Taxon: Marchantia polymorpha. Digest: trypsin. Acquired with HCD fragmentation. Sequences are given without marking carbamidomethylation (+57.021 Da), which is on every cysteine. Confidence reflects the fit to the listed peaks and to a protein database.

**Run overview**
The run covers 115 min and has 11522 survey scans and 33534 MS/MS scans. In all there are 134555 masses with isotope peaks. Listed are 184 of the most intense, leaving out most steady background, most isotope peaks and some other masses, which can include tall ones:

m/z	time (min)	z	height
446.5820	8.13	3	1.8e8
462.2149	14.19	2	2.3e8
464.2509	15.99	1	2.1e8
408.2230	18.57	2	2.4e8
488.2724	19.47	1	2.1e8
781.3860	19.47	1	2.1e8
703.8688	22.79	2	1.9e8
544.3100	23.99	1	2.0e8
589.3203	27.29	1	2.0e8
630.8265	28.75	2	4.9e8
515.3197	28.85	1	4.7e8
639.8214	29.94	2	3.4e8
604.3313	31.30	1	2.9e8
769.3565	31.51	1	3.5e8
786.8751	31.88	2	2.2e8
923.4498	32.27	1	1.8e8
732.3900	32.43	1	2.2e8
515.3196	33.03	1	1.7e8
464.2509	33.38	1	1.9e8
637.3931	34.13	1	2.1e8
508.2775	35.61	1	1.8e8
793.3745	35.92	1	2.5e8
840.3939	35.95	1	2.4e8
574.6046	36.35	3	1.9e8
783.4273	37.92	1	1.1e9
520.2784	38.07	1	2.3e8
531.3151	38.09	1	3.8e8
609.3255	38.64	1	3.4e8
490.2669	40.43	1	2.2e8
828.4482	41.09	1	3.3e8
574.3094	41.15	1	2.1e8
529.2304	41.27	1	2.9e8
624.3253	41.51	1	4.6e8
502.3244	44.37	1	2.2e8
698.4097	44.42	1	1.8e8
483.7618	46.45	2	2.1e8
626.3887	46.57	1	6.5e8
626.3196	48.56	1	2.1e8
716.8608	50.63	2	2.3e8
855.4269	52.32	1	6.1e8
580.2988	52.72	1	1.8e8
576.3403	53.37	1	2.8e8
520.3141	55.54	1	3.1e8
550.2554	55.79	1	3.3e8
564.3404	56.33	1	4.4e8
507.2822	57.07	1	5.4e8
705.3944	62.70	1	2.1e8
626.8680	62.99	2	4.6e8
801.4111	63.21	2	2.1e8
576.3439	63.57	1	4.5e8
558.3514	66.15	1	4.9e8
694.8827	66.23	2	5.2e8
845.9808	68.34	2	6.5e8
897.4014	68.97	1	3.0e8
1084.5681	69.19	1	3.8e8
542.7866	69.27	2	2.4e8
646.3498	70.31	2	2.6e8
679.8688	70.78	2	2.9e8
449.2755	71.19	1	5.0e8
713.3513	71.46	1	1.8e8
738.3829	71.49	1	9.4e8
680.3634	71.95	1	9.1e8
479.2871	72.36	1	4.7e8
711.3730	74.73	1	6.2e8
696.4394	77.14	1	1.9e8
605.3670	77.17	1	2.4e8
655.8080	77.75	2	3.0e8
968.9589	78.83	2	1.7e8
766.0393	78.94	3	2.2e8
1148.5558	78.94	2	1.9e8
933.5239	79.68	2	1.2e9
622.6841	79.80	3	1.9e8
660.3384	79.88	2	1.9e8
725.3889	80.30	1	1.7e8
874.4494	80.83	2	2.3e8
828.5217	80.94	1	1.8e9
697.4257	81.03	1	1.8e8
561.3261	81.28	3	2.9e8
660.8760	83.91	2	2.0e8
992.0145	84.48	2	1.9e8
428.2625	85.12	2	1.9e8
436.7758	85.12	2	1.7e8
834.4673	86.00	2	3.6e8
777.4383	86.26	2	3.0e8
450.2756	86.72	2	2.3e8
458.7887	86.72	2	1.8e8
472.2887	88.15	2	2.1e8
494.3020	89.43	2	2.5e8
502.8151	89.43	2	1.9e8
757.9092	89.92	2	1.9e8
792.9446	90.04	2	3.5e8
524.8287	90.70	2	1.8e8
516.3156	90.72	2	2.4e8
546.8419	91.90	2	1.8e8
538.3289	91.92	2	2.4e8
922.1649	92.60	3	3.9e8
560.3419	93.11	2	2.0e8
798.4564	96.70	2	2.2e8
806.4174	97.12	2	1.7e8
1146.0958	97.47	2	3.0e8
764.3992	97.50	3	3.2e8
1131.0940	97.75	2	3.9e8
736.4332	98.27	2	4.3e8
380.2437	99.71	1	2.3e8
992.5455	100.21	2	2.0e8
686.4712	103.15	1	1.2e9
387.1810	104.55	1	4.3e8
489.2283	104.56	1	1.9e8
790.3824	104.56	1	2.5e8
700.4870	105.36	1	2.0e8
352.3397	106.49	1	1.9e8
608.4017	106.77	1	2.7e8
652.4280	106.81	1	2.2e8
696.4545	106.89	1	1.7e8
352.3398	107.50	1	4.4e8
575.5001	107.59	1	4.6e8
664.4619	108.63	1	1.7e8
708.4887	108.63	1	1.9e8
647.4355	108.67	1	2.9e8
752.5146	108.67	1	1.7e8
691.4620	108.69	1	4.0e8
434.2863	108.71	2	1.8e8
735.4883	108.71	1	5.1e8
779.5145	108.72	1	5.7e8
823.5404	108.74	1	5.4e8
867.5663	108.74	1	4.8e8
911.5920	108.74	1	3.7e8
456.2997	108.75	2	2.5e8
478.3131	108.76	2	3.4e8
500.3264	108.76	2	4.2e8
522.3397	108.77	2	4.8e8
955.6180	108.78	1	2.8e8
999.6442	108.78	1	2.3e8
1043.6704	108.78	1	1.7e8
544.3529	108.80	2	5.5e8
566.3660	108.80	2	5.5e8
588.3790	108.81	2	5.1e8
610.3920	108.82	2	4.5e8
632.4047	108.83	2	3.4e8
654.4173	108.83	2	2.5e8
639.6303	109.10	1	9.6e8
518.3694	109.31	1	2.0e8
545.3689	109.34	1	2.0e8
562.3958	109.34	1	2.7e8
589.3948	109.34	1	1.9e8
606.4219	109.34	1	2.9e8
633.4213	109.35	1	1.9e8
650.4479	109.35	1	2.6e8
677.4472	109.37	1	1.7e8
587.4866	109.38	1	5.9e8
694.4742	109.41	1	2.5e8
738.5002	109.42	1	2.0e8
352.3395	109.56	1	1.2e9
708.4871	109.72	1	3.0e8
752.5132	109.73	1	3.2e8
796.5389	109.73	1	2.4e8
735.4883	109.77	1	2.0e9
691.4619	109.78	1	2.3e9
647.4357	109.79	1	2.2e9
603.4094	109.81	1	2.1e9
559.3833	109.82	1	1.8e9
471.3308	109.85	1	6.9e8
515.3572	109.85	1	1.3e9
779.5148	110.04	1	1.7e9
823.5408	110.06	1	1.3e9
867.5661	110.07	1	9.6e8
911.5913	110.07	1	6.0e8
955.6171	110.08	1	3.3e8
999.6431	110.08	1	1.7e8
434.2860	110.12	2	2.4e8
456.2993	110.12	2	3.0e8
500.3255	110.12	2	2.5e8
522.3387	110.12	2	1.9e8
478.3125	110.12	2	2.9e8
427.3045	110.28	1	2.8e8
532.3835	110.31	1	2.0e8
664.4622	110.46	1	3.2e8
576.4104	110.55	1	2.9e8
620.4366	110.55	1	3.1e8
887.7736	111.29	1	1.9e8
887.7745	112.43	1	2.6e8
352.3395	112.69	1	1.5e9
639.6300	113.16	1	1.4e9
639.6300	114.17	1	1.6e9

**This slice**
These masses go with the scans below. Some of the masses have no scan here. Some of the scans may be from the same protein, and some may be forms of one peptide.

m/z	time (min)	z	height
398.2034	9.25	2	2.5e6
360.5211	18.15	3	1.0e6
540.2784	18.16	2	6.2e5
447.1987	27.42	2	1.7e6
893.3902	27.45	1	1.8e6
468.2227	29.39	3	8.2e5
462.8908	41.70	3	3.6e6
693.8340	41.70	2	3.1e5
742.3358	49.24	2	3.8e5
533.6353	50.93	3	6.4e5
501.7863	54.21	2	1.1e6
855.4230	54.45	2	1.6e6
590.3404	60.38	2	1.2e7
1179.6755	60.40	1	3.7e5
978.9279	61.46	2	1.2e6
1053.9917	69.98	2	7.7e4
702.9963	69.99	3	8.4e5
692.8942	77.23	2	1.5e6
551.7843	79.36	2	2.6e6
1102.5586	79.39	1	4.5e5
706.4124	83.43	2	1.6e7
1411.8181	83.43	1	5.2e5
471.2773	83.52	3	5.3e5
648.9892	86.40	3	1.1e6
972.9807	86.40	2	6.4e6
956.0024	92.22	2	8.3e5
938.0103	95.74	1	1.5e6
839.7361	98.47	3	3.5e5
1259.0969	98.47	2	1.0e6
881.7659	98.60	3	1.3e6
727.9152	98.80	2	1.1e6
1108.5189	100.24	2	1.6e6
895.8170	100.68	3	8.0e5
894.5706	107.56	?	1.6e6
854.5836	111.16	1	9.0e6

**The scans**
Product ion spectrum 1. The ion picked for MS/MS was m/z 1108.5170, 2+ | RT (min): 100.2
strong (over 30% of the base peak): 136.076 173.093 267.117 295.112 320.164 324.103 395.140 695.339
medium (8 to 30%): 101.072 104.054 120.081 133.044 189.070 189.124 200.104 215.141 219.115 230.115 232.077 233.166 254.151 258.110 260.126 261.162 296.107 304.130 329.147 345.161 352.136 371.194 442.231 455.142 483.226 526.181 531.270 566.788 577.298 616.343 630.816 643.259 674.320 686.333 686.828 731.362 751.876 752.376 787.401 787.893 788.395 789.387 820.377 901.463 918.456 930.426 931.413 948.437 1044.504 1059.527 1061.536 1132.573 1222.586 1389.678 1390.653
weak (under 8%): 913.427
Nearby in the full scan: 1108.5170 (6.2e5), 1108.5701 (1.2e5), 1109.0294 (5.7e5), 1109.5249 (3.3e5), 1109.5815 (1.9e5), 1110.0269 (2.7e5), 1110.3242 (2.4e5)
What it could be: {"IFSGTANEQLAQEIACYMGL": "90%"}
Protein: ribose-phosphate diphosphokinase (Mp_5g02770, A0AAF6BEB0)
Fragment ions:
mz,ion
101.072,imm(Q)
104.054,imm(M)
120.081,imm(F)
133.044,imm(C(cam))
136.076,imm(Y)
189.124,y2
230.115,int(GTA)
233.166,a2
261.162,b2
320.164,y3
329.147,int(AQE)
345.161,int(IAC)
352.136,int(YMG)
371.194,int(EQL)
395.140,int(ACY)
442.231,int(EQLA)
455.142,int(CYM)
483.226,y4
526.181,int(ACYM)
577.298,b6
643.259,y5
674.320,b7-NH3
820.377,b8
930.426,b9-H2O
931.413,b9-NH3
948.437,b9
1044.504,b10-NH3
1061.536,b10
1132.573,b11
1389.678,b13

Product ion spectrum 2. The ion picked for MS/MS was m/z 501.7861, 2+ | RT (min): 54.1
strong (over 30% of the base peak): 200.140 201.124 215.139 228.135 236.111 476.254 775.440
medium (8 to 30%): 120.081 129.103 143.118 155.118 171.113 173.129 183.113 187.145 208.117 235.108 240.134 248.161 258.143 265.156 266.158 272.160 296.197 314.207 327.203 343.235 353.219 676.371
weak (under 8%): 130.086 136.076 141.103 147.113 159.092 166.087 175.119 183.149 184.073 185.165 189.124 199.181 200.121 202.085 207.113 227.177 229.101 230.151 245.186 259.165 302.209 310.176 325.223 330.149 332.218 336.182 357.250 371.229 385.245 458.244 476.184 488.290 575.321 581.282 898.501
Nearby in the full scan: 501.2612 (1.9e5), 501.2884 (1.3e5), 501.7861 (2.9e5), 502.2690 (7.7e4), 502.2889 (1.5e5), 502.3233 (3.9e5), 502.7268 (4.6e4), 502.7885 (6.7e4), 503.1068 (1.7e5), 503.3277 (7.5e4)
What it could be: {"NLVTVPMTK": "99%"}
Protein: Small ribosomal subunit protein uS5c (AXG93_4346s1010, A0A176WU79)
Fragment ions:
mz,ion
129.103,y1-H2O
130.086,y1-NH3
147.113,y1
200.140,a2
228.135,b2
230.151,y2-H2O
248.161,y2
296.197,int(LVT-H2O)
310.176,b3-NH3
314.207,int(LVT)
327.203,b3
330.149,int(PMT)
458.244,y4-H2O
476.254,y4
575.321,y5
676.371,y6
775.440,y7

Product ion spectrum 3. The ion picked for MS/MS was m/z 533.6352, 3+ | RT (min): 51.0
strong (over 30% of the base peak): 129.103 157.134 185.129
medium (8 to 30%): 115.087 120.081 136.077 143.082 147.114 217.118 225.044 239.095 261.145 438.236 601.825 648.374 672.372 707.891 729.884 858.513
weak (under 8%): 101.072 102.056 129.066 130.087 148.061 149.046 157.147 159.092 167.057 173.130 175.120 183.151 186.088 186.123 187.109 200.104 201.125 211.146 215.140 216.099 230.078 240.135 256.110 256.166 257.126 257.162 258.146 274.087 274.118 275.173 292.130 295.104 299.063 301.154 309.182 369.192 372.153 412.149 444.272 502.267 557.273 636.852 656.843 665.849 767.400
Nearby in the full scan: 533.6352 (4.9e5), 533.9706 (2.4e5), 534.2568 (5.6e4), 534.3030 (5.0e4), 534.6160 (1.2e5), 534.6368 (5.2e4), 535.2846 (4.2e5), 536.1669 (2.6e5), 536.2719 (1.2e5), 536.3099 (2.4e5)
What it could be: {"AIAANDGKPLPLYQK": "99%"}
Protein: Uncharacterized protein (AXG93_1615s1000, A0A176VUL2)
Fragment ions:
mz,ion
101.072,imm(Q)
115.087,int(AA-CO)
129.103,y1-H2O
130.087,y1-NH3
136.077,imm(Y)
143.082,int(AA)
147.114,y1
157.134,a2
183.151,int(PL-CO)
185.129,b2
186.088,int(AN)
186.123,int(GK)
211.146,int(PL)
230.078,int(ND)
256.166,b3
257.126,int(AAN)
257.162,y2-H2O
258.146,y2-NH3
275.173,y2
292.130,int(YQ)
301.154,int(DGK)
372.153,int(AAND)
438.236,y3
502.267,int(PLYQ)
636.852,y11^2
648.374,y5
672.372,y12^2
707.891,y13^2
858.513,y7

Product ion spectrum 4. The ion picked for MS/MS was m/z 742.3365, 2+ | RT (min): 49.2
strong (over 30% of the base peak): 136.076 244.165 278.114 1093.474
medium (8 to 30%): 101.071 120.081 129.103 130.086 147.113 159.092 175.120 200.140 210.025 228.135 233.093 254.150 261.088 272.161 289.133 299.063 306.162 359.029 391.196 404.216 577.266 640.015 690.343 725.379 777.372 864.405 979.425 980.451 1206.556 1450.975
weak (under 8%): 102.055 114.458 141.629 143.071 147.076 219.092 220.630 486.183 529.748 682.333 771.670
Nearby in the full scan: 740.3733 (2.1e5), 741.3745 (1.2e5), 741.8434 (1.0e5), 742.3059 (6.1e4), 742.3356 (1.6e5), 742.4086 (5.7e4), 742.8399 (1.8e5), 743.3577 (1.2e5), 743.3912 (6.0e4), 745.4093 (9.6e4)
What it could be: {"YNINDSSLADSER": "99%"}
Protein: AtTam37 zinc finger domain-containing protein (Mp_3g10630, A0AAF6AZF2)
Fragment ions:
mz,ion
102.055,imm(E)
136.076,imm(Y)
175.120,y1
200.140,int(NI-CO)
228.135,int(NI)
254.150,int(SLA-H2O)
261.088,b2-NH3
272.161,int(SLA)
278.114,b2
391.196,b3
577.266,y5
690.343,y6
777.372,y7
864.405,y8
979.425,y9
1093.474,b10
1206.556,y11

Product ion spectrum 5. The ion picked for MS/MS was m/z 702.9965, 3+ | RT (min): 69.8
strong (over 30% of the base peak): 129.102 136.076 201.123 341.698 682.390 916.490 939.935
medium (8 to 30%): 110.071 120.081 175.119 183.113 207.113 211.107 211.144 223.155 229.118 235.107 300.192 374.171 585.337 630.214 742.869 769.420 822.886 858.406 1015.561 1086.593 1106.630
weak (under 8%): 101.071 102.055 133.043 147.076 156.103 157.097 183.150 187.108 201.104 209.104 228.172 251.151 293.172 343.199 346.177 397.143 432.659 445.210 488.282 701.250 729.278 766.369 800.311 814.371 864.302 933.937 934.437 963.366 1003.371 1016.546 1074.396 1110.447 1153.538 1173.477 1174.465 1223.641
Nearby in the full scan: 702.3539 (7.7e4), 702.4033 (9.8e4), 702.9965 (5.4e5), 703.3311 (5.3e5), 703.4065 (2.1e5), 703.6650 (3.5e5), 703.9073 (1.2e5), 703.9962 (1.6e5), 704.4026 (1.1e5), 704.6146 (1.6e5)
What it could be: {"EVYACCTHAVFSPPAIER": "99%"}
Protein: ribose-phosphate diphosphokinase (Mp_5g02770, A0AAF6BEB0)
Fragment ions:
mz,ion
102.055,a1
110.071,imm(H)
120.081,imm(F)
133.043,imm(C(cam))
136.076,imm(Y)
175.119,y1
201.123,a2
207.113,int(YA-CO)
209.104,int(HA)
211.107,b2-H2O
229.118,b2
235.107,int(YA)
293.172,y5^2
341.698,y6^2
374.171,b3-H2O
445.210,b4-H2O
488.282,y4
585.337,y5
682.390,y6
742.869,y13^2
769.420,y7
814.371,y14-NH3^2
822.886,y14^2
858.406,y15^2
916.490,y8
939.935,y16^2
1003.371,b8-H2O
1015.561,y9
1086.593,y10
1173.477,b10-H2O

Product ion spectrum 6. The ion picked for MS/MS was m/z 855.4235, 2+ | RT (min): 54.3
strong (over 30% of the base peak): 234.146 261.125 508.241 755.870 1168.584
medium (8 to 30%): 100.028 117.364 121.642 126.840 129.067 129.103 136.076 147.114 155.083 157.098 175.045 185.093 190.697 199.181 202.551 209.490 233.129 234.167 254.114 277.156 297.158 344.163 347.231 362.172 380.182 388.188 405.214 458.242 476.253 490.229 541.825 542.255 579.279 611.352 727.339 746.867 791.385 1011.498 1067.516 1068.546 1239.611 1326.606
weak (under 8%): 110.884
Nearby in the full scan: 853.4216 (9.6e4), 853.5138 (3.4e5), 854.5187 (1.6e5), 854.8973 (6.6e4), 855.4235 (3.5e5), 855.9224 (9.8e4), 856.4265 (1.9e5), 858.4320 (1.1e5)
What it could be: {"AGAPSSATGSSGADFVISK": "99%"}
Protein: NADH:ubiquinone oxidoreductase-like 20kDa subunit domain-containing protein (MARPO_0042s0039, A0A2R6X1M2)
Fragment ions:
mz,ion
129.067,b2
129.103,y1-H2O
147.114,y1
234.146,y2
297.158,b4
347.231,y3
362.172,int(DFV)
542.255,b7
746.867,y16-H2O^2
755.870,y16^2
791.385,y17^2
1067.516,y11
1168.584,y12
1239.611,y13

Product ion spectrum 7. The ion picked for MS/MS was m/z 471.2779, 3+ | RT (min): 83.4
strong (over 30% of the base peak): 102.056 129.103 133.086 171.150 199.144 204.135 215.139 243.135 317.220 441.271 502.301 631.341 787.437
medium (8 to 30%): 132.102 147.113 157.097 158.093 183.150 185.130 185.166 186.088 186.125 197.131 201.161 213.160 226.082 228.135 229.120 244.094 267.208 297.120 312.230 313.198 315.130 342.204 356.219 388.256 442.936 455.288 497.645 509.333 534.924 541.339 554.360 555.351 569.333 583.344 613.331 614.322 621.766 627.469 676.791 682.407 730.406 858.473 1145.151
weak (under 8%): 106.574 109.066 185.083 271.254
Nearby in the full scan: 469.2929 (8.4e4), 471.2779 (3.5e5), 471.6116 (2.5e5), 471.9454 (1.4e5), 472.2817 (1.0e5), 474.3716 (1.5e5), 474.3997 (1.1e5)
What it could be: {"VVLELAGVENALGK": "99%"}
Protein: Small ribosomal subunit protein uS5c (AXG93_4346s1010, A0A176WU79)
Fragment ions:
mz,ion
102.056,imm(E)
129.103,y1-H2O
147.113,y1
157.097,int(GV)
158.093,int(NA-CO)
171.150,a2
185.130,int(LA)
185.166,int(VL-CO)
186.088,int(NA)
186.125,y2-H2O
199.144,b2
204.135,y2
213.160,int(VL)
215.139,int(LE-CO)
226.082,int(EN-H2O)
228.135,int(AGV)
229.120,int(VE)
243.135,int(LE)
244.094,int(EN)
297.120,int(ENA-H2O)
312.230,b3
315.130,int(ENA)
317.220,y3
342.204,int(VLE)
356.219,int(LEL)
388.256,y4
441.271,b4
455.288,int(VLEL)
502.301,y5
554.360,b5
613.331,y6-H2O
614.322,y6-NH3
631.341,y6
682.407,b7
730.406,y7
787.437,y8
858.473,y9

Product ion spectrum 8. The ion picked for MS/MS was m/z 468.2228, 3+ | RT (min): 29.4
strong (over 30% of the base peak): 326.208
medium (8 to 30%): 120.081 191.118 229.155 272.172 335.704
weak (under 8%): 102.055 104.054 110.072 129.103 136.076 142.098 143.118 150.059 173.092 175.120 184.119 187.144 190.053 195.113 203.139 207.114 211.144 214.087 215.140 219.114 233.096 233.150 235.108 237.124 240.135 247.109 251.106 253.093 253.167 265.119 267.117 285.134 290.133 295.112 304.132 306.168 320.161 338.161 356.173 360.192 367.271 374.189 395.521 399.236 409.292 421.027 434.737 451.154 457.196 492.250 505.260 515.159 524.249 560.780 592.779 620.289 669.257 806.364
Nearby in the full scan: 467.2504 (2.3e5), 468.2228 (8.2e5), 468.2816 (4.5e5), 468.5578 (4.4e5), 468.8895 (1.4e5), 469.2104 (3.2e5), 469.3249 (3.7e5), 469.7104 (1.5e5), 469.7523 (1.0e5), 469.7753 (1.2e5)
What it could be: {"AFHDM[Oxidation]DLREPR": "99%"}
Protein: ribose-phosphate diphosphokinase (Mp_5g02770, A0AAF6BEB0)
Fragment ions:
mz,ion
102.055,imm(E)
104.054,imm(M)
110.072,imm(H)
120.081,imm(F)
175.120,y1
191.118,a2
219.114,b2
272.172,y2
335.704,y5^2
338.161,b3-H2O
356.173,b3
395.521,y9^3
399.236,int(LRE)
492.250,y8-CH4SO^2
515.159,int(HDM[Oxidation]D)
524.249,y8^2
560.780,y9-CH4SO^2
592.779,y9^2

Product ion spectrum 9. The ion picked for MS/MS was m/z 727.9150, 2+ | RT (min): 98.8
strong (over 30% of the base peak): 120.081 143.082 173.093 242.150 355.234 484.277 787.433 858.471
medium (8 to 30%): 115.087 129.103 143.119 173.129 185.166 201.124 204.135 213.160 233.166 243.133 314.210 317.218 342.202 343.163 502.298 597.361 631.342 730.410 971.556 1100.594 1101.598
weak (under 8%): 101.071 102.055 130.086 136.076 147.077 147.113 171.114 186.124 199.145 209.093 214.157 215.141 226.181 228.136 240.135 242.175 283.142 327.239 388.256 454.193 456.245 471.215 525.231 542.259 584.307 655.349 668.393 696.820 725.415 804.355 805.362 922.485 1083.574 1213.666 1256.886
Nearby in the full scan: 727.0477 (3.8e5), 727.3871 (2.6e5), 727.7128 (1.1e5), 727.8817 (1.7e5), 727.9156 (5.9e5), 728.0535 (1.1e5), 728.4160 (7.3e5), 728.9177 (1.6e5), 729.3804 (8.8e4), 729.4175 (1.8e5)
Relative to scan 7, this peptide measures about 43.00 Da heavier. Recurring here: scan 7's y2, y3, y4, y5, y6, y7, y8 and y9. Shifted by that mass: scan 7's b2 to 242.150, b3 to 355.234, b4 to 484.277, b5 to 597.361, b7 to 725.415.
What it could be: {"[Carbamyl]-VVLELAGVENALGK": "90%"}
Protein: Small ribosomal subunit protein uS5c (AXG93_4346s1010, A0A176WU79)
Fragment ions:
mz,ion
102.055,imm(E)
115.087,a1
129.103,y1-H2O
130.086,y1-NH3
143.082,b1
143.119,int(LG-CO)
147.113,y1
171.114,int(LG)
185.166,int(VL-CO)
186.124,y2-H2O
204.135,y2
213.160,int(VL)
214.157,a2
215.141,int(LE-CO)
228.136,int(AGV)
242.150,b2
243.133,int(LE)
317.218,y3
327.239,a3
342.202,int(VLE)
343.163,int(VEN)
355.234,b3
388.256,y4
484.277,b4
502.298,y5
597.361,b5
631.342,y6
668.393,b6
725.415,b7
730.410,y7
787.433,y8
858.471,y9
971.556,y10
1083.574,y11-NH3
1100.594,y11
1101.598,y11 iso1

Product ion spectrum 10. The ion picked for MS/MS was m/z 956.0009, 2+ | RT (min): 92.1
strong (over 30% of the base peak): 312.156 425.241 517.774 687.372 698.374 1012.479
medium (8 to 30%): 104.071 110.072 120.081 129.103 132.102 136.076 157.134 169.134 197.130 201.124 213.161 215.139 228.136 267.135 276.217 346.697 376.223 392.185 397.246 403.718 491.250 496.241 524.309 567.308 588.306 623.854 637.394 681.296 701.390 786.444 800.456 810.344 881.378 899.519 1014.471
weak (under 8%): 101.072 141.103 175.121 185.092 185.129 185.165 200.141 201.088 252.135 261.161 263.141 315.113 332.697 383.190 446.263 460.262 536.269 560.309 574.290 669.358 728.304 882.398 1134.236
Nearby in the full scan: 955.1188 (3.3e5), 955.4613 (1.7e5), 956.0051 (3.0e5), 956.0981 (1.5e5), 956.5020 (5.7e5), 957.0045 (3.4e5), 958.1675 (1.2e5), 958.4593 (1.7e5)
What it could be: {"IVPVDIYVPGCPPTAEAL": "90%"}
Protein: NADH:ubiquinone oxidoreductase-like 20kDa subunit domain-containing protein (MARPO_0042s0039, A0A2R6X1M2)
Fragment ions:
mz,ion
132.102,y1
136.076,imm(Y)
185.129,y2-H2O
185.165,a2
213.161,b2
312.156,int(PVD)
315.113,int(PGC)
376.223,int(IYV)
392.185,int(DIY)
425.241,int(PVDI)
491.250,int(VDIY)
496.241,int(PPTAE)
524.309,b5
588.306,int(PVDIY)
637.394,b6
687.372,int(PVDIYV)
698.374,y7
800.456,b7
899.519,b8
1012.479,y10

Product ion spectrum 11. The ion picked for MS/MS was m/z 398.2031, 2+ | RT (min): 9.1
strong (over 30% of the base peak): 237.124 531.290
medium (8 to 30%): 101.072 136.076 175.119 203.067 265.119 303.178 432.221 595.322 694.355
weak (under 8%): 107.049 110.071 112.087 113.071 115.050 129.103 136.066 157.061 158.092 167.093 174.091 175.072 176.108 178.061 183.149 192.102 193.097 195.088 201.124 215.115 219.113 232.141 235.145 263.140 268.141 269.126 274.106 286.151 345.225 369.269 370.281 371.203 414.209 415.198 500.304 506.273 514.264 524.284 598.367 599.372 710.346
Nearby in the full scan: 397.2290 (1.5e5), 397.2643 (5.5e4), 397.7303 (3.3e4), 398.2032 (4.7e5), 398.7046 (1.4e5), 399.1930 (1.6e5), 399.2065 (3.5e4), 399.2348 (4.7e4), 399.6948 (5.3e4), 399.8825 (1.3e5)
What it could be: {"TYLDAGR": "80%"}
Protein: Amine oxidase (AXG93_728s1000, A0A176VU52), if the peptide is right
Fragment ions:
mz,ion
112.087,imm(R-NH3)
136.076,imm(Y)
158.092,y1-NH3
175.119,y1
215.115,y2-NH3
232.141,y2
237.124,a2
265.119,b2
286.151,y3-NH3
303.178,y3
514.264,y5-NH3
531.290,y5
694.355,y6

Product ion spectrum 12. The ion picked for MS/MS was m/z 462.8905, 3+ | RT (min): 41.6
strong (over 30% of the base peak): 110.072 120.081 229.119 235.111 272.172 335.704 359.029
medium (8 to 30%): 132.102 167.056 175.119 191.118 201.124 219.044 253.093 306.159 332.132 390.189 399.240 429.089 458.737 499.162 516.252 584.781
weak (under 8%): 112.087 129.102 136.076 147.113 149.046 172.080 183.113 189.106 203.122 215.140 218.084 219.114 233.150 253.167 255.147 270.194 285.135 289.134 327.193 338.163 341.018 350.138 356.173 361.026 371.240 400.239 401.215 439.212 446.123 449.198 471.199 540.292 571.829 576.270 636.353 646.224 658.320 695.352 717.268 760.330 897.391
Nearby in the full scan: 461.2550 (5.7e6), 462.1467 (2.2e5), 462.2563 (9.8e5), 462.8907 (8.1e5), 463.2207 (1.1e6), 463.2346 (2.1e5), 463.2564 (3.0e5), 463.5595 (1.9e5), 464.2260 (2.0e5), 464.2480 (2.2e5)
Compared with scan 8, the neutral mass is about 16.00 Da lighter. The peaks in common include that scan's b2, b3, y1, y2 and y5^2. Moved by the same mass, divided by the ion's charge: scan 8's y8^2 to 516.252, y9^2 to 584.781, y9^3 to 390.189.
What it could be: {"AFHDMDLREPR": "99%"}
Protein: ribose-phosphate diphosphokinase (Mp_5g02770, A0AAF6BEB0)
Fragment ions:
mz,ion
110.072,imm(H)
112.087,imm(R-NH3)
120.081,imm(F)
175.119,y1
191.118,a2
201.124,int(DL-CO)
219.114,b2
229.119,int(DL)
253.093,int(HD)
255.147,y2-NH3
270.194,int(LR)
272.172,y2
285.135,int(FH)
327.193,y5-NH3^2
335.704,y5^2
338.163,b3-H2O
356.173,b3
390.189,y9^3
401.215,y3
439.212,y10^3
458.737,y7^2
471.199,b4
499.162,int(HDMD)
516.252,y8^2
540.292,y4-NH3
576.270,y9-NH3^2
584.781,y9^2
658.320,y10^2
717.268,b6

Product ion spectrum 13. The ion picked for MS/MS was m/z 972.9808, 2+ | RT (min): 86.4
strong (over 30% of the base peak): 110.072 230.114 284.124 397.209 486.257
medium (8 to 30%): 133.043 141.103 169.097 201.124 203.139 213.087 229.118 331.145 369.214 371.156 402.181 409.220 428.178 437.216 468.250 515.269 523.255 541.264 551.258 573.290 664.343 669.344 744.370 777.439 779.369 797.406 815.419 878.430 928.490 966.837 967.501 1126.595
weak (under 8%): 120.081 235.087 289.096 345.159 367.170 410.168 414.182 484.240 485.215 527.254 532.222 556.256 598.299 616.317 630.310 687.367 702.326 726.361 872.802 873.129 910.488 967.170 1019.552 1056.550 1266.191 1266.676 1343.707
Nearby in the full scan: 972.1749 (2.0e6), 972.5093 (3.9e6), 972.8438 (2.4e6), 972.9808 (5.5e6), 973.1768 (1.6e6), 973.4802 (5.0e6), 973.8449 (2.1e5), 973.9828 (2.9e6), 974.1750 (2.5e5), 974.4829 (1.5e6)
What it could be: {"ALCGLTAGAIGACVGSPADLA": "99%"}
Protein: Uncharacterized protein (AXG93_1615s1000, A0A176VUL2)
Fragment ions:
mz,ion
133.043,imm(C(cam))
203.139,y2
230.114,int(TAG)
284.124,int(PAD)
289.096,int(GAC)
331.145,int(LCG)
345.159,b3
371.156,int(SPAD)
397.209,int(PADL)
402.181,b4
468.250,y5-H2O
486.257,y5
515.269,b5
573.290,y6
598.299,b6-H2O
616.317,b6
630.310,y7
669.344,b7-H2O
726.361,b8-H2O
744.370,b8
797.406,b9-H2O
910.488,b10-H2O
928.490,b10
967.501,b11-H2O
1056.550,b12

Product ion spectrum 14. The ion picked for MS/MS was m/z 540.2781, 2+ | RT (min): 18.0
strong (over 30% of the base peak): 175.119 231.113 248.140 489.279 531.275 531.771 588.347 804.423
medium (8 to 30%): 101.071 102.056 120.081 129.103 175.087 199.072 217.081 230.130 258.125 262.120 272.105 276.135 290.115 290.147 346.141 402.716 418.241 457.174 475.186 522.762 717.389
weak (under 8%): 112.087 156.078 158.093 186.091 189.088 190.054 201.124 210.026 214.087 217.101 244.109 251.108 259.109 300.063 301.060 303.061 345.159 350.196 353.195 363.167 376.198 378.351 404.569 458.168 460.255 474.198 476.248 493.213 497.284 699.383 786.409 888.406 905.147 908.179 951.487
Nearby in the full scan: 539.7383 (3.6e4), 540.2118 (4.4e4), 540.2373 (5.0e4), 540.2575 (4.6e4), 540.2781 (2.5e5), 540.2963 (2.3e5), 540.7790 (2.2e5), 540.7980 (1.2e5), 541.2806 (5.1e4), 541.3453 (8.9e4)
What it could be: {"QFSEVAKDR": "99%"}
Protein: Small ribosomal subunit protein uS5c (AXG93_4346s1010, A0A176WU79)
Fragment ions:
mz,ion
101.071,a1
102.056,imm(E)
112.087,imm(R-NH3)
120.081,imm(F)
158.093,y1-NH3
175.119,y1
189.088,int(SE-CO)
199.072,int(SE-H2O)
217.081,int(SE)
248.140,a2
258.125,b2-H2O
259.109,b2-NH3
276.135,b2
290.147,y2
345.159,b3-H2O
346.141,b3-NH3
350.196,y6-H2O^2
363.167,b3
402.716,y7^2
418.241,y3
474.198,b4-H2O
475.186,b4-NH3
476.248,y8^2
489.279,y4
531.275,precursor-H2O^2
531.771,precursor-NH3^2
588.347,y5
699.383,y6-H2O
717.389,y6
786.409,y7-H2O
804.423,y7
888.406,b8-NH3
951.487,y8

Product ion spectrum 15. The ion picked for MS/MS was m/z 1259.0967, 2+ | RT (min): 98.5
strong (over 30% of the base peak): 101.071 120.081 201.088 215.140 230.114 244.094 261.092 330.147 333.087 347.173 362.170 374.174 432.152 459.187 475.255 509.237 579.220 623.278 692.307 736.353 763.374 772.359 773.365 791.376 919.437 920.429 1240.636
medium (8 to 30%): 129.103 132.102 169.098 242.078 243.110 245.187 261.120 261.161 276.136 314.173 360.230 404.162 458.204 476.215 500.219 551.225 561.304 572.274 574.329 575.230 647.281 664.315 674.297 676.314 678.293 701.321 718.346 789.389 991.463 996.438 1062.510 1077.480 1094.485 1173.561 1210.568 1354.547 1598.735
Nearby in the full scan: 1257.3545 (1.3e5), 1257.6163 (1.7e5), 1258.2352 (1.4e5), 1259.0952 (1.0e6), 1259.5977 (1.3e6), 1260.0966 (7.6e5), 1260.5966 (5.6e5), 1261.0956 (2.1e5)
What it could be: {"GCDVFLVQPTCPPANENLMELL": "90%"}
Protein: ribose-phosphate diphosphokinase (Mp_5g02770, A0AAF6BEB0)
Fragment ions:
mz,ion
101.071,imm(Q)
120.081,imm(F)
132.102,y1
245.187,y2
333.087,b3
360.230,int(VFL)
362.170,int(DVF)
374.174,int(LME)
404.162,a4
432.152,b4
475.255,int(DVFL)
509.237,int(PPANE)
551.225,a5
579.220,b5
623.278,int(PPANEN)
664.315,a6
674.297,b6-H2O
692.307,b6
773.365,b7-H2O
791.376,b7
919.437,b8
1240.636,y11
1598.735,y14

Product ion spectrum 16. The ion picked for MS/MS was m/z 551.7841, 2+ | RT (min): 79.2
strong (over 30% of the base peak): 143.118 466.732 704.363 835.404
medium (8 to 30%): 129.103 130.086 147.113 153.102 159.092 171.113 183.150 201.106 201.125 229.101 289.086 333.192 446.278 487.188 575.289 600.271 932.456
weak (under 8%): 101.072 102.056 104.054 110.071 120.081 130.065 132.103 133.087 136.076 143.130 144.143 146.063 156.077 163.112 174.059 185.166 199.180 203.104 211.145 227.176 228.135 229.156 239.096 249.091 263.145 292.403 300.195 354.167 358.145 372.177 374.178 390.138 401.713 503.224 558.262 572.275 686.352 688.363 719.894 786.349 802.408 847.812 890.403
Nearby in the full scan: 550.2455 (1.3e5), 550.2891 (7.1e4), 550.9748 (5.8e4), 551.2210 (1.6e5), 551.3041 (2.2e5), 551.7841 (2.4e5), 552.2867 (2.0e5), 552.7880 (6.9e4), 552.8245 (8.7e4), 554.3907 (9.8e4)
What it could be: {"GIPMEELWK": "99%"}
Protein: Small ribosomal subunit protein uS5c (AXG93_4346s1010, A0A176WU79)
Fragment ions:
mz,ion
102.056,imm(E)
104.054,imm(M)
129.103,y1-H2O
130.086,y1-NH3
143.118,a2
147.113,y1
153.102,b2-H2O
159.092,imm(W)
171.113,b2
183.150,int(IP-CO)
201.106,int(PM-CO)
211.145,int(IP)
229.101,int(PM)
333.192,y2
354.167,int(EEL-H2O)
358.145,int(PME)
372.177,int(EEL)
446.278,y3
466.732,y7^2
487.188,int(PMEE)
600.271,int(PMEEL)
686.352,y5-H2O
704.363,y5
786.349,int(PMEELW)
835.404,y6
932.456,y7

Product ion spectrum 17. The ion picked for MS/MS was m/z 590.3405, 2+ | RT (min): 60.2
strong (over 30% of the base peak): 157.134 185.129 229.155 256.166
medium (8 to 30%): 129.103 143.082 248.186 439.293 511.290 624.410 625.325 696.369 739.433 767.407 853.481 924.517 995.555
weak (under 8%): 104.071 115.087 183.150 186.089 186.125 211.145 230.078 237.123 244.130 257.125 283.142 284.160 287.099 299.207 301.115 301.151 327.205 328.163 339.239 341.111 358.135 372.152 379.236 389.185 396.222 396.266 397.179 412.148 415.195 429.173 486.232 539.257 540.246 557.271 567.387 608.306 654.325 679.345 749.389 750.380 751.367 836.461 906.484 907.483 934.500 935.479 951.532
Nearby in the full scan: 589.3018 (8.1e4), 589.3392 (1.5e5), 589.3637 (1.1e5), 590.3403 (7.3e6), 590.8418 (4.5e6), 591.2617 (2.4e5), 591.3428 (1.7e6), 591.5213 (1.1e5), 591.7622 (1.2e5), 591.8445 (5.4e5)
Compared with scan 3, the neutral mass is about 419.22 Da lighter. Recurring here: that scan's b2 and b3. Moved by the same mass: scan 3's y5 to 229.155 (y2 here), y7 to 439.293 (y4 here).
What it could be: {"AIAANDGKPLPL": "99%"}
Protein: Uncharacterized protein (AXG93_1615s1000, A0A176VUL2)
Fragment ions:
mz,ion
115.087,int(AA-CO)
143.082,int(AA)
157.134,a2
185.129,b2
186.089,int(AN)
186.125,int(GK)
211.145,y2-H2O
229.155,y2
230.078,int(ND)
256.166,b3
257.125,int(AAN)
287.099,int(NDG)
299.207,a4
301.115,int(AND)
301.151,int(DGK)
327.205,b4
339.239,int(KPL)
358.135,int(ANDG)
372.152,int(AAND)
415.195,int(NDGK)
439.293,y4
567.387,y5
624.410,y6
739.433,y7
836.461,y8-NH3
853.481,y8
907.483,y9-NH3
924.517,y9
934.500,b10-NH3
951.532,b10
995.555,y10

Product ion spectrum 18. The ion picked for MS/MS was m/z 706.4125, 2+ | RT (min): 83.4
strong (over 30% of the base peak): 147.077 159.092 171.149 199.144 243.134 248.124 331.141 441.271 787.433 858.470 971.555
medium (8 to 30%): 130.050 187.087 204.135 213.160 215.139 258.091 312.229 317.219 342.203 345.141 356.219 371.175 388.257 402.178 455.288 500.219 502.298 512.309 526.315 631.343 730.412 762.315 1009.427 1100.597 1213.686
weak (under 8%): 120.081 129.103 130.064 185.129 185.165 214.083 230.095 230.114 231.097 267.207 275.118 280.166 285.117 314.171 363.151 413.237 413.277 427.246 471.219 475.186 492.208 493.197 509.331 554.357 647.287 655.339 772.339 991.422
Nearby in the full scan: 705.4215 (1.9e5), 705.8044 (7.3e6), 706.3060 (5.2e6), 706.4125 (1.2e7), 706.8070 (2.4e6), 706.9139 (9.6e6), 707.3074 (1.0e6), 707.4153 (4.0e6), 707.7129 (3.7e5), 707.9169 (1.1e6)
Same neutral mass as scan 7, in a different charge state and at about the same time. Recurring here: scan 7's y2, y3, y4, y5, y6, y7, y8 and y9.
What it could be: {"VVLELAGVENALGK": "99%"}
Protein: Small ribosomal subunit protein uS5c (AXG93_4346s1010, A0A176WU79)
Fragment ions:
mz,ion
129.103,y1-H2O
171.149,a2
185.129,int(LA)
185.165,int(VL-CO)
199.144,b2
204.135,y2
213.160,int(VL)
215.139,int(LE-CO)
243.134,int(LE)
312.229,b3
314.171,int(ELA)
317.219,y3
342.203,int(VLE)
356.219,int(LEL)
388.257,y4
413.277,a4
441.271,b4
455.288,int(VLEL)
502.298,y5
554.357,b5
631.343,y6
730.412,y7
787.433,y8
858.470,y9
971.555,y10
1100.597,y11
1213.686,y12

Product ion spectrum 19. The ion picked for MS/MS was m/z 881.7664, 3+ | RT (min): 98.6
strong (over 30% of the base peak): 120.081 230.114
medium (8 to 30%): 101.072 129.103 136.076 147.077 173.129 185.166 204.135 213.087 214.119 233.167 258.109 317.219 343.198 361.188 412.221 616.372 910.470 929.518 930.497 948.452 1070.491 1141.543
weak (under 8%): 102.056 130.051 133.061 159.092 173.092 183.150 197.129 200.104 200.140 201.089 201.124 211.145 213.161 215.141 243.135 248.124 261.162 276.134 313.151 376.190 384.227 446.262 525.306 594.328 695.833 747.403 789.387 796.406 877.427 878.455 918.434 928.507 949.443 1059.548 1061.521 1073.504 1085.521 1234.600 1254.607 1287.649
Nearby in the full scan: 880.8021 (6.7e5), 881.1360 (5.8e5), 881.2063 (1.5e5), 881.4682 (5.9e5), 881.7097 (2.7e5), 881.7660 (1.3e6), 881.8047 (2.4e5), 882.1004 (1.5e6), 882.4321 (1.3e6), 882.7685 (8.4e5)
Against scan 1, the neutral mass is about 427.26 Da heavier. Shared peaks include scan 1's b2, b9 and b10. Shifted by that mass: that scan's y2 to 616.372 (y6 here), y4 to 910.470 (y8 here).
What it could be: {"IFSGTANEQLAQEIACYMGLELGK": "99%"}
Protein: ribose-phosphate diphosphokinase (Mp_5g02770, A0AAF6BEB0)
Fragment ions:
mz,ion
101.072,imm(Q)
102.056,imm(E)
120.081,imm(F)
129.103,y1-H2O
136.076,imm(Y)
204.135,y2
230.114,int(GTA)
233.167,a2
261.162,b2
317.219,y3
446.262,y4
616.372,y6
747.403,y7
910.470,y8
948.452,b9
1061.521,b10
1070.491,y9
1141.543,y10
1254.607,y11

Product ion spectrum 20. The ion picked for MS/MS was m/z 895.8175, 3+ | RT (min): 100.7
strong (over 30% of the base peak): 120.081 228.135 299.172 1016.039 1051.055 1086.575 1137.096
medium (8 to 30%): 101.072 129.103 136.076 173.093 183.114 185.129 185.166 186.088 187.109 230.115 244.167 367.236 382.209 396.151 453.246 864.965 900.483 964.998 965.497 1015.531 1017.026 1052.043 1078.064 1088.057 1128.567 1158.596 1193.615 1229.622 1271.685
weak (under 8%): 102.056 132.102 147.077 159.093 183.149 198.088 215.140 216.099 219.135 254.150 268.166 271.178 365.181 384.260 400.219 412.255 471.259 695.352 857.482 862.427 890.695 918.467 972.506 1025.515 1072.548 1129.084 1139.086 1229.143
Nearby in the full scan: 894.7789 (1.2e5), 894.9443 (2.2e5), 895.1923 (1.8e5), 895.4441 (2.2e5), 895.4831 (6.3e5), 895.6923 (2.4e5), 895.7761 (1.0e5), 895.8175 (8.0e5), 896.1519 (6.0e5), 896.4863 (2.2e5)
What it could be: {"INALTAATEAACLILSVDETIRNPK selected as M+1": "99%"}
Protein: T-complex protein 1 subunit eta (AXG93_4259s1110, A0A176WS04)
Fragment ions:
mz,ion
102.056,imm(E)
129.103,y1-H2O
173.093,int(TA)
185.129,int(AL)
186.088,int(NA)
187.109,int(SV)
215.140,int(LT)
228.135,b2
244.167,y2
271.178,a3
299.172,b3
384.260,a4
400.219,int(NALT)
412.255,b4
857.482,y7
864.965,y15^2
900.483,y16^2
964.998,y17^2
965.497,y17^2 iso1
972.506,y8
1015.531,y18^2
1016.039,y18^2 iso1
1051.055,y19^2
1078.064,y20-NH3^2
1086.575,y20^2
1128.567,y21-NH3^2
1137.096,y21^2
1158.596,y10
1193.615,y22^2
1229.143,y23^2
1271.685,y11

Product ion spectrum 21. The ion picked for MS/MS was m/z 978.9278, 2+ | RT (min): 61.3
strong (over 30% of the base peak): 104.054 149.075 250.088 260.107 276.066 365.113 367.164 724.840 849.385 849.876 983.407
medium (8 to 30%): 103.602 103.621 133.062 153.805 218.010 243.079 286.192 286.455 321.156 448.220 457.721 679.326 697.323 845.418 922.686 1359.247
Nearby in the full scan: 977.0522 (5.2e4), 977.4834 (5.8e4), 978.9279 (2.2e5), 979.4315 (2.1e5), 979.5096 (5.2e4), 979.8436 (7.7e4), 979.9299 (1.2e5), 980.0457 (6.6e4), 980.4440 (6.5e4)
What it could be: {"MQPGPDGKYPYTGSIDCA": "60%"}
Protein: Uncharacterized protein (AXG93_1615s1000, A0A176VUL2), if the peptide is right
Fragment ions:
mz,ion
104.054,imm(M)
243.079,b2-NH3
250.088,y2
260.107,b2
276.066,int(DC)
365.113,y3
367.164,int(PGPD)
849.385,y16^2
983.407,y9

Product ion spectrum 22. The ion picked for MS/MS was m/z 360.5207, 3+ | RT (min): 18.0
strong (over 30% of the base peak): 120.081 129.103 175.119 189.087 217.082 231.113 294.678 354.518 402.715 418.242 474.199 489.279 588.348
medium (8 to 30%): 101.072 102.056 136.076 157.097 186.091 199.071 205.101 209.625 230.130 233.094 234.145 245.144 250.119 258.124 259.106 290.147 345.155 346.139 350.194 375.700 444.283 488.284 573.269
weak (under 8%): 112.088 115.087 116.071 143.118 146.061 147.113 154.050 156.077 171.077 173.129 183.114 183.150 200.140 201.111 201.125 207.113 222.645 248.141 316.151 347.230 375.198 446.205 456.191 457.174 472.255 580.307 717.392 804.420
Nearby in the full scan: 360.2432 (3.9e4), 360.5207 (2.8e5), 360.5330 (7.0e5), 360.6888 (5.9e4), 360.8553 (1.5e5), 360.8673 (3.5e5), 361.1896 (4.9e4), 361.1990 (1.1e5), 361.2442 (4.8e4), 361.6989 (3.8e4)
The same neutral mass as scan 14, at another charge and at about the same time. Recurring here: that scan's y1, y2, y3, y4, y5, y6, y7 and y7^2.
What it could be: {"QFSEVAKDR": "99%"}
Protein: Small ribosomal subunit protein uS5c (AXG93_4346s1010, A0A176WU79)
Fragment ions:
mz,ion
101.072,a1
102.056,imm(E)
112.088,imm(R-NH3)
120.081,imm(F)
175.119,y1
189.087,int(SE-CO)
199.071,int(SE-H2O)
200.140,int(AK)
201.111,y3-NH3^2
209.625,y3^2
217.082,int(SE)
245.144,y4^2
248.141,a2
258.124,b2-H2O
259.106,b2-NH3
290.147,y2
294.678,y5^2
316.151,int(SEV)
345.155,b3-H2O
346.139,b3-NH3
350.194,y6-H2O^2
354.518,precursor-H2O^3
402.715,y7^2
418.242,y3
472.255,y4-NH3
474.199,b4-H2O
489.279,y4
573.269,b5-H2O
588.348,y5
717.392,y6
804.420,y7

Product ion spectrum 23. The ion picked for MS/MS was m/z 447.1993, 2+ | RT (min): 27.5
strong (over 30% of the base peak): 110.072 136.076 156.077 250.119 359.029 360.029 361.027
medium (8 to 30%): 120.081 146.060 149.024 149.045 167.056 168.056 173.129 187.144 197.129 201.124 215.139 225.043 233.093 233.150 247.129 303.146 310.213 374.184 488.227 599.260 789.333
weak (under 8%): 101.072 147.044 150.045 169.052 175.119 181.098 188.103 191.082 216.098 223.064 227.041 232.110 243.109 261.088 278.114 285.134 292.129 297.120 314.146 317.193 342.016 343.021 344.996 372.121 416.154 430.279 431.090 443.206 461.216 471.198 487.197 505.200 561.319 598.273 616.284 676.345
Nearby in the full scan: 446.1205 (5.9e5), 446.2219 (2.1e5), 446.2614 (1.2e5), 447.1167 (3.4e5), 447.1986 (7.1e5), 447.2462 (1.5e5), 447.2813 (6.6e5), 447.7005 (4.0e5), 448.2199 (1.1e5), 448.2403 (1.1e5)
What it could be: {"NYQNAFH": "99%"}
Protein: Uncharacterized protein (AXG93_1615s1000, A0A176VUL2)
Fragment ions:
mz,ion
101.072,imm(Q)
110.072,imm(H)
120.081,imm(F)
136.076,imm(Y)
156.077,y1
250.119,a2
261.088,b2-NH3
278.114,b2
285.134,y2-H2O
303.146,y2
314.146,int(QNA)
374.184,y3
461.216,int(QNAF)
471.198,y4-NH3
488.227,y4
599.260,y5-NH3
616.284,y5

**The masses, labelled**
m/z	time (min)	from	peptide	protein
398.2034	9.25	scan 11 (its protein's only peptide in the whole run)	TYLDAGR (uncertain)	Amine oxidase (A0A176VU52), if the peptide is right (rests on one peptide)
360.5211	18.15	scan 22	QFSEVAKDR	Small ribosomal subunit protein uS5c (A0A176WU79)
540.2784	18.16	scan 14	QFSEVAKDR	Small ribosomal subunit protein uS5c (A0A176WU79)
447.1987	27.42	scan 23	NYQNAFH	Uncharacterized protein (A0A176VUL2)
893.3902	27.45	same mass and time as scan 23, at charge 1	NYQNAFH	Uncharacterized protein (A0A176VUL2)
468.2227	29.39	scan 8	AFHDM[Oxidation]DLREPR	ribose-phosphate diphosphokinase (A0AAF6BEB0)
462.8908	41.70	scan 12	AFHDMDLREPR	ribose-phosphate diphosphokinase (A0AAF6BEB0)
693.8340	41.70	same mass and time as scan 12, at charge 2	AFHDMDLREPR	ribose-phosphate diphosphokinase (A0AAF6BEB0)
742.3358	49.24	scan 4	YNINDSSLADSER	AtTam37 zinc finger domain-containing protein (A0AAF6AZF2)
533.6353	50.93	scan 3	AIAANDGKPLPLYQK	Uncharacterized protein (A0A176VUL2)
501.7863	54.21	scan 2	NLVTVPMTK	Small ribosomal subunit protein uS5c (A0A176WU79)
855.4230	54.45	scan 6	AGAPSSATGSSGADFVISK	NADH:ubiquinone oxidoreductase-like 20kDa subunit domain-containing protein (A0A2R6X1M2)
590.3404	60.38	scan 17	AIAANDGKPLPL	Uncharacterized protein (A0A176VUL2)
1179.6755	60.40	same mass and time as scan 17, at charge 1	AIAANDGKPLPL	Uncharacterized protein (A0A176VUL2)
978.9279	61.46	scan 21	MQPGPDGKYPYTGSIDCA (uncertain)	Uncharacterized protein (A0A176VUL2), if the peptide is right
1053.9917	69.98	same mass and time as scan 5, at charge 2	EVYACCTHAVFSPPAIER	ribose-phosphate diphosphokinase (A0AAF6BEB0)
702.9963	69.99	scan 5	EVYACCTHAVFSPPAIER	ribose-phosphate diphosphokinase (A0AAF6BEB0)
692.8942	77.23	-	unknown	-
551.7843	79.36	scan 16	GIPMEELWK	Small ribosomal subunit protein uS5c (A0A176WU79)
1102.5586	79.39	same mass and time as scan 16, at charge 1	GIPMEELWK	Small ribosomal subunit protein uS5c (A0A176WU79)
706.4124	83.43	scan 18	VVLELAGVENALGK	Small ribosomal subunit protein uS5c (A0A176WU79)
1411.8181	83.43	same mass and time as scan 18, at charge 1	VVLELAGVENALGK	Small ribosomal subunit protein uS5c (A0A176WU79)
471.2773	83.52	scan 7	VVLELAGVENALGK	Small ribosomal subunit protein uS5c (A0A176WU79)
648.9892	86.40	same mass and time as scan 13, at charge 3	ALCGLTAGAIGACVGSPADLA	Uncharacterized protein (A0A176VUL2)
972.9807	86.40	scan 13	ALCGLTAGAIGACVGSPADLA	Uncharacterized protein (A0A176VUL2)
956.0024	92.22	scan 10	IVPVDIYVPGCPPTAEAL	NADH:ubiquinone oxidoreductase-like 20kDa subunit domain-containing protein (A0A2R6X1M2)
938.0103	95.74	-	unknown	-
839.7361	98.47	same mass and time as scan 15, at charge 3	GCDVFLVQPTCPPANENLMELL	ribose-phosphate diphosphokinase (A0AAF6BEB0)
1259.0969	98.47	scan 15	GCDVFLVQPTCPPANENLMELL	ribose-phosphate diphosphokinase (A0AAF6BEB0)
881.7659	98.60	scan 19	IFSGTANEQLAQEIACYMGLELGK	ribose-phosphate diphosphokinase (A0AAF6BEB0)
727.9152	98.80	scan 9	[Carbamyl]-VVLELAGVENALGK	Small ribosomal subunit protein uS5c (A0A176WU79)
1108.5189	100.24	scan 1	IFSGTANEQLAQEIACYMGL	ribose-phosphate diphosphokinase (A0AAF6BEB0)
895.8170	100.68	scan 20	INALTAATEAACLILSVDETIRNPK selected as M+1	T-complex protein 1 subunit eta (A0A176WS04)
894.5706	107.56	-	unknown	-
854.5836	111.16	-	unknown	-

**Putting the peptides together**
- Scans 1, 5, 8, 12, 15 and 19: 5 peptides of ribose-phosphate diphosphokinase (Mp_5g02770, A0AAF6BEB0). These scans cover residues 99-109, 117-140, 161-182 and 365-382 of its 435 residues.
- Scans 2, 7, 9, 14, 16, 18 and 22: 4 peptides of Small ribosomal subunit protein uS5c (AXG93_4346s1010, A0A176WU79). These scans cover residues 214-222, 258-271 and 294-311 of its 311 residues.
- Scans 3, 13, 17 and 23: 4 peptides of Uncharacterized protein (AXG93_1615s1000, A0A176VUL2). These scans cover residues 99-134 and 151-157 of its 302 residues. Scan 21 may belong here too.
- Scans 6 and 10: 2 peptides of NADH:ubiquinone oxidoreductase-like 20kDa subunit domain-containing protein (MARPO_0042s0039, A0A2R6X1M2). These scans cover residues 26-44 and 151-168 of its 191 residues.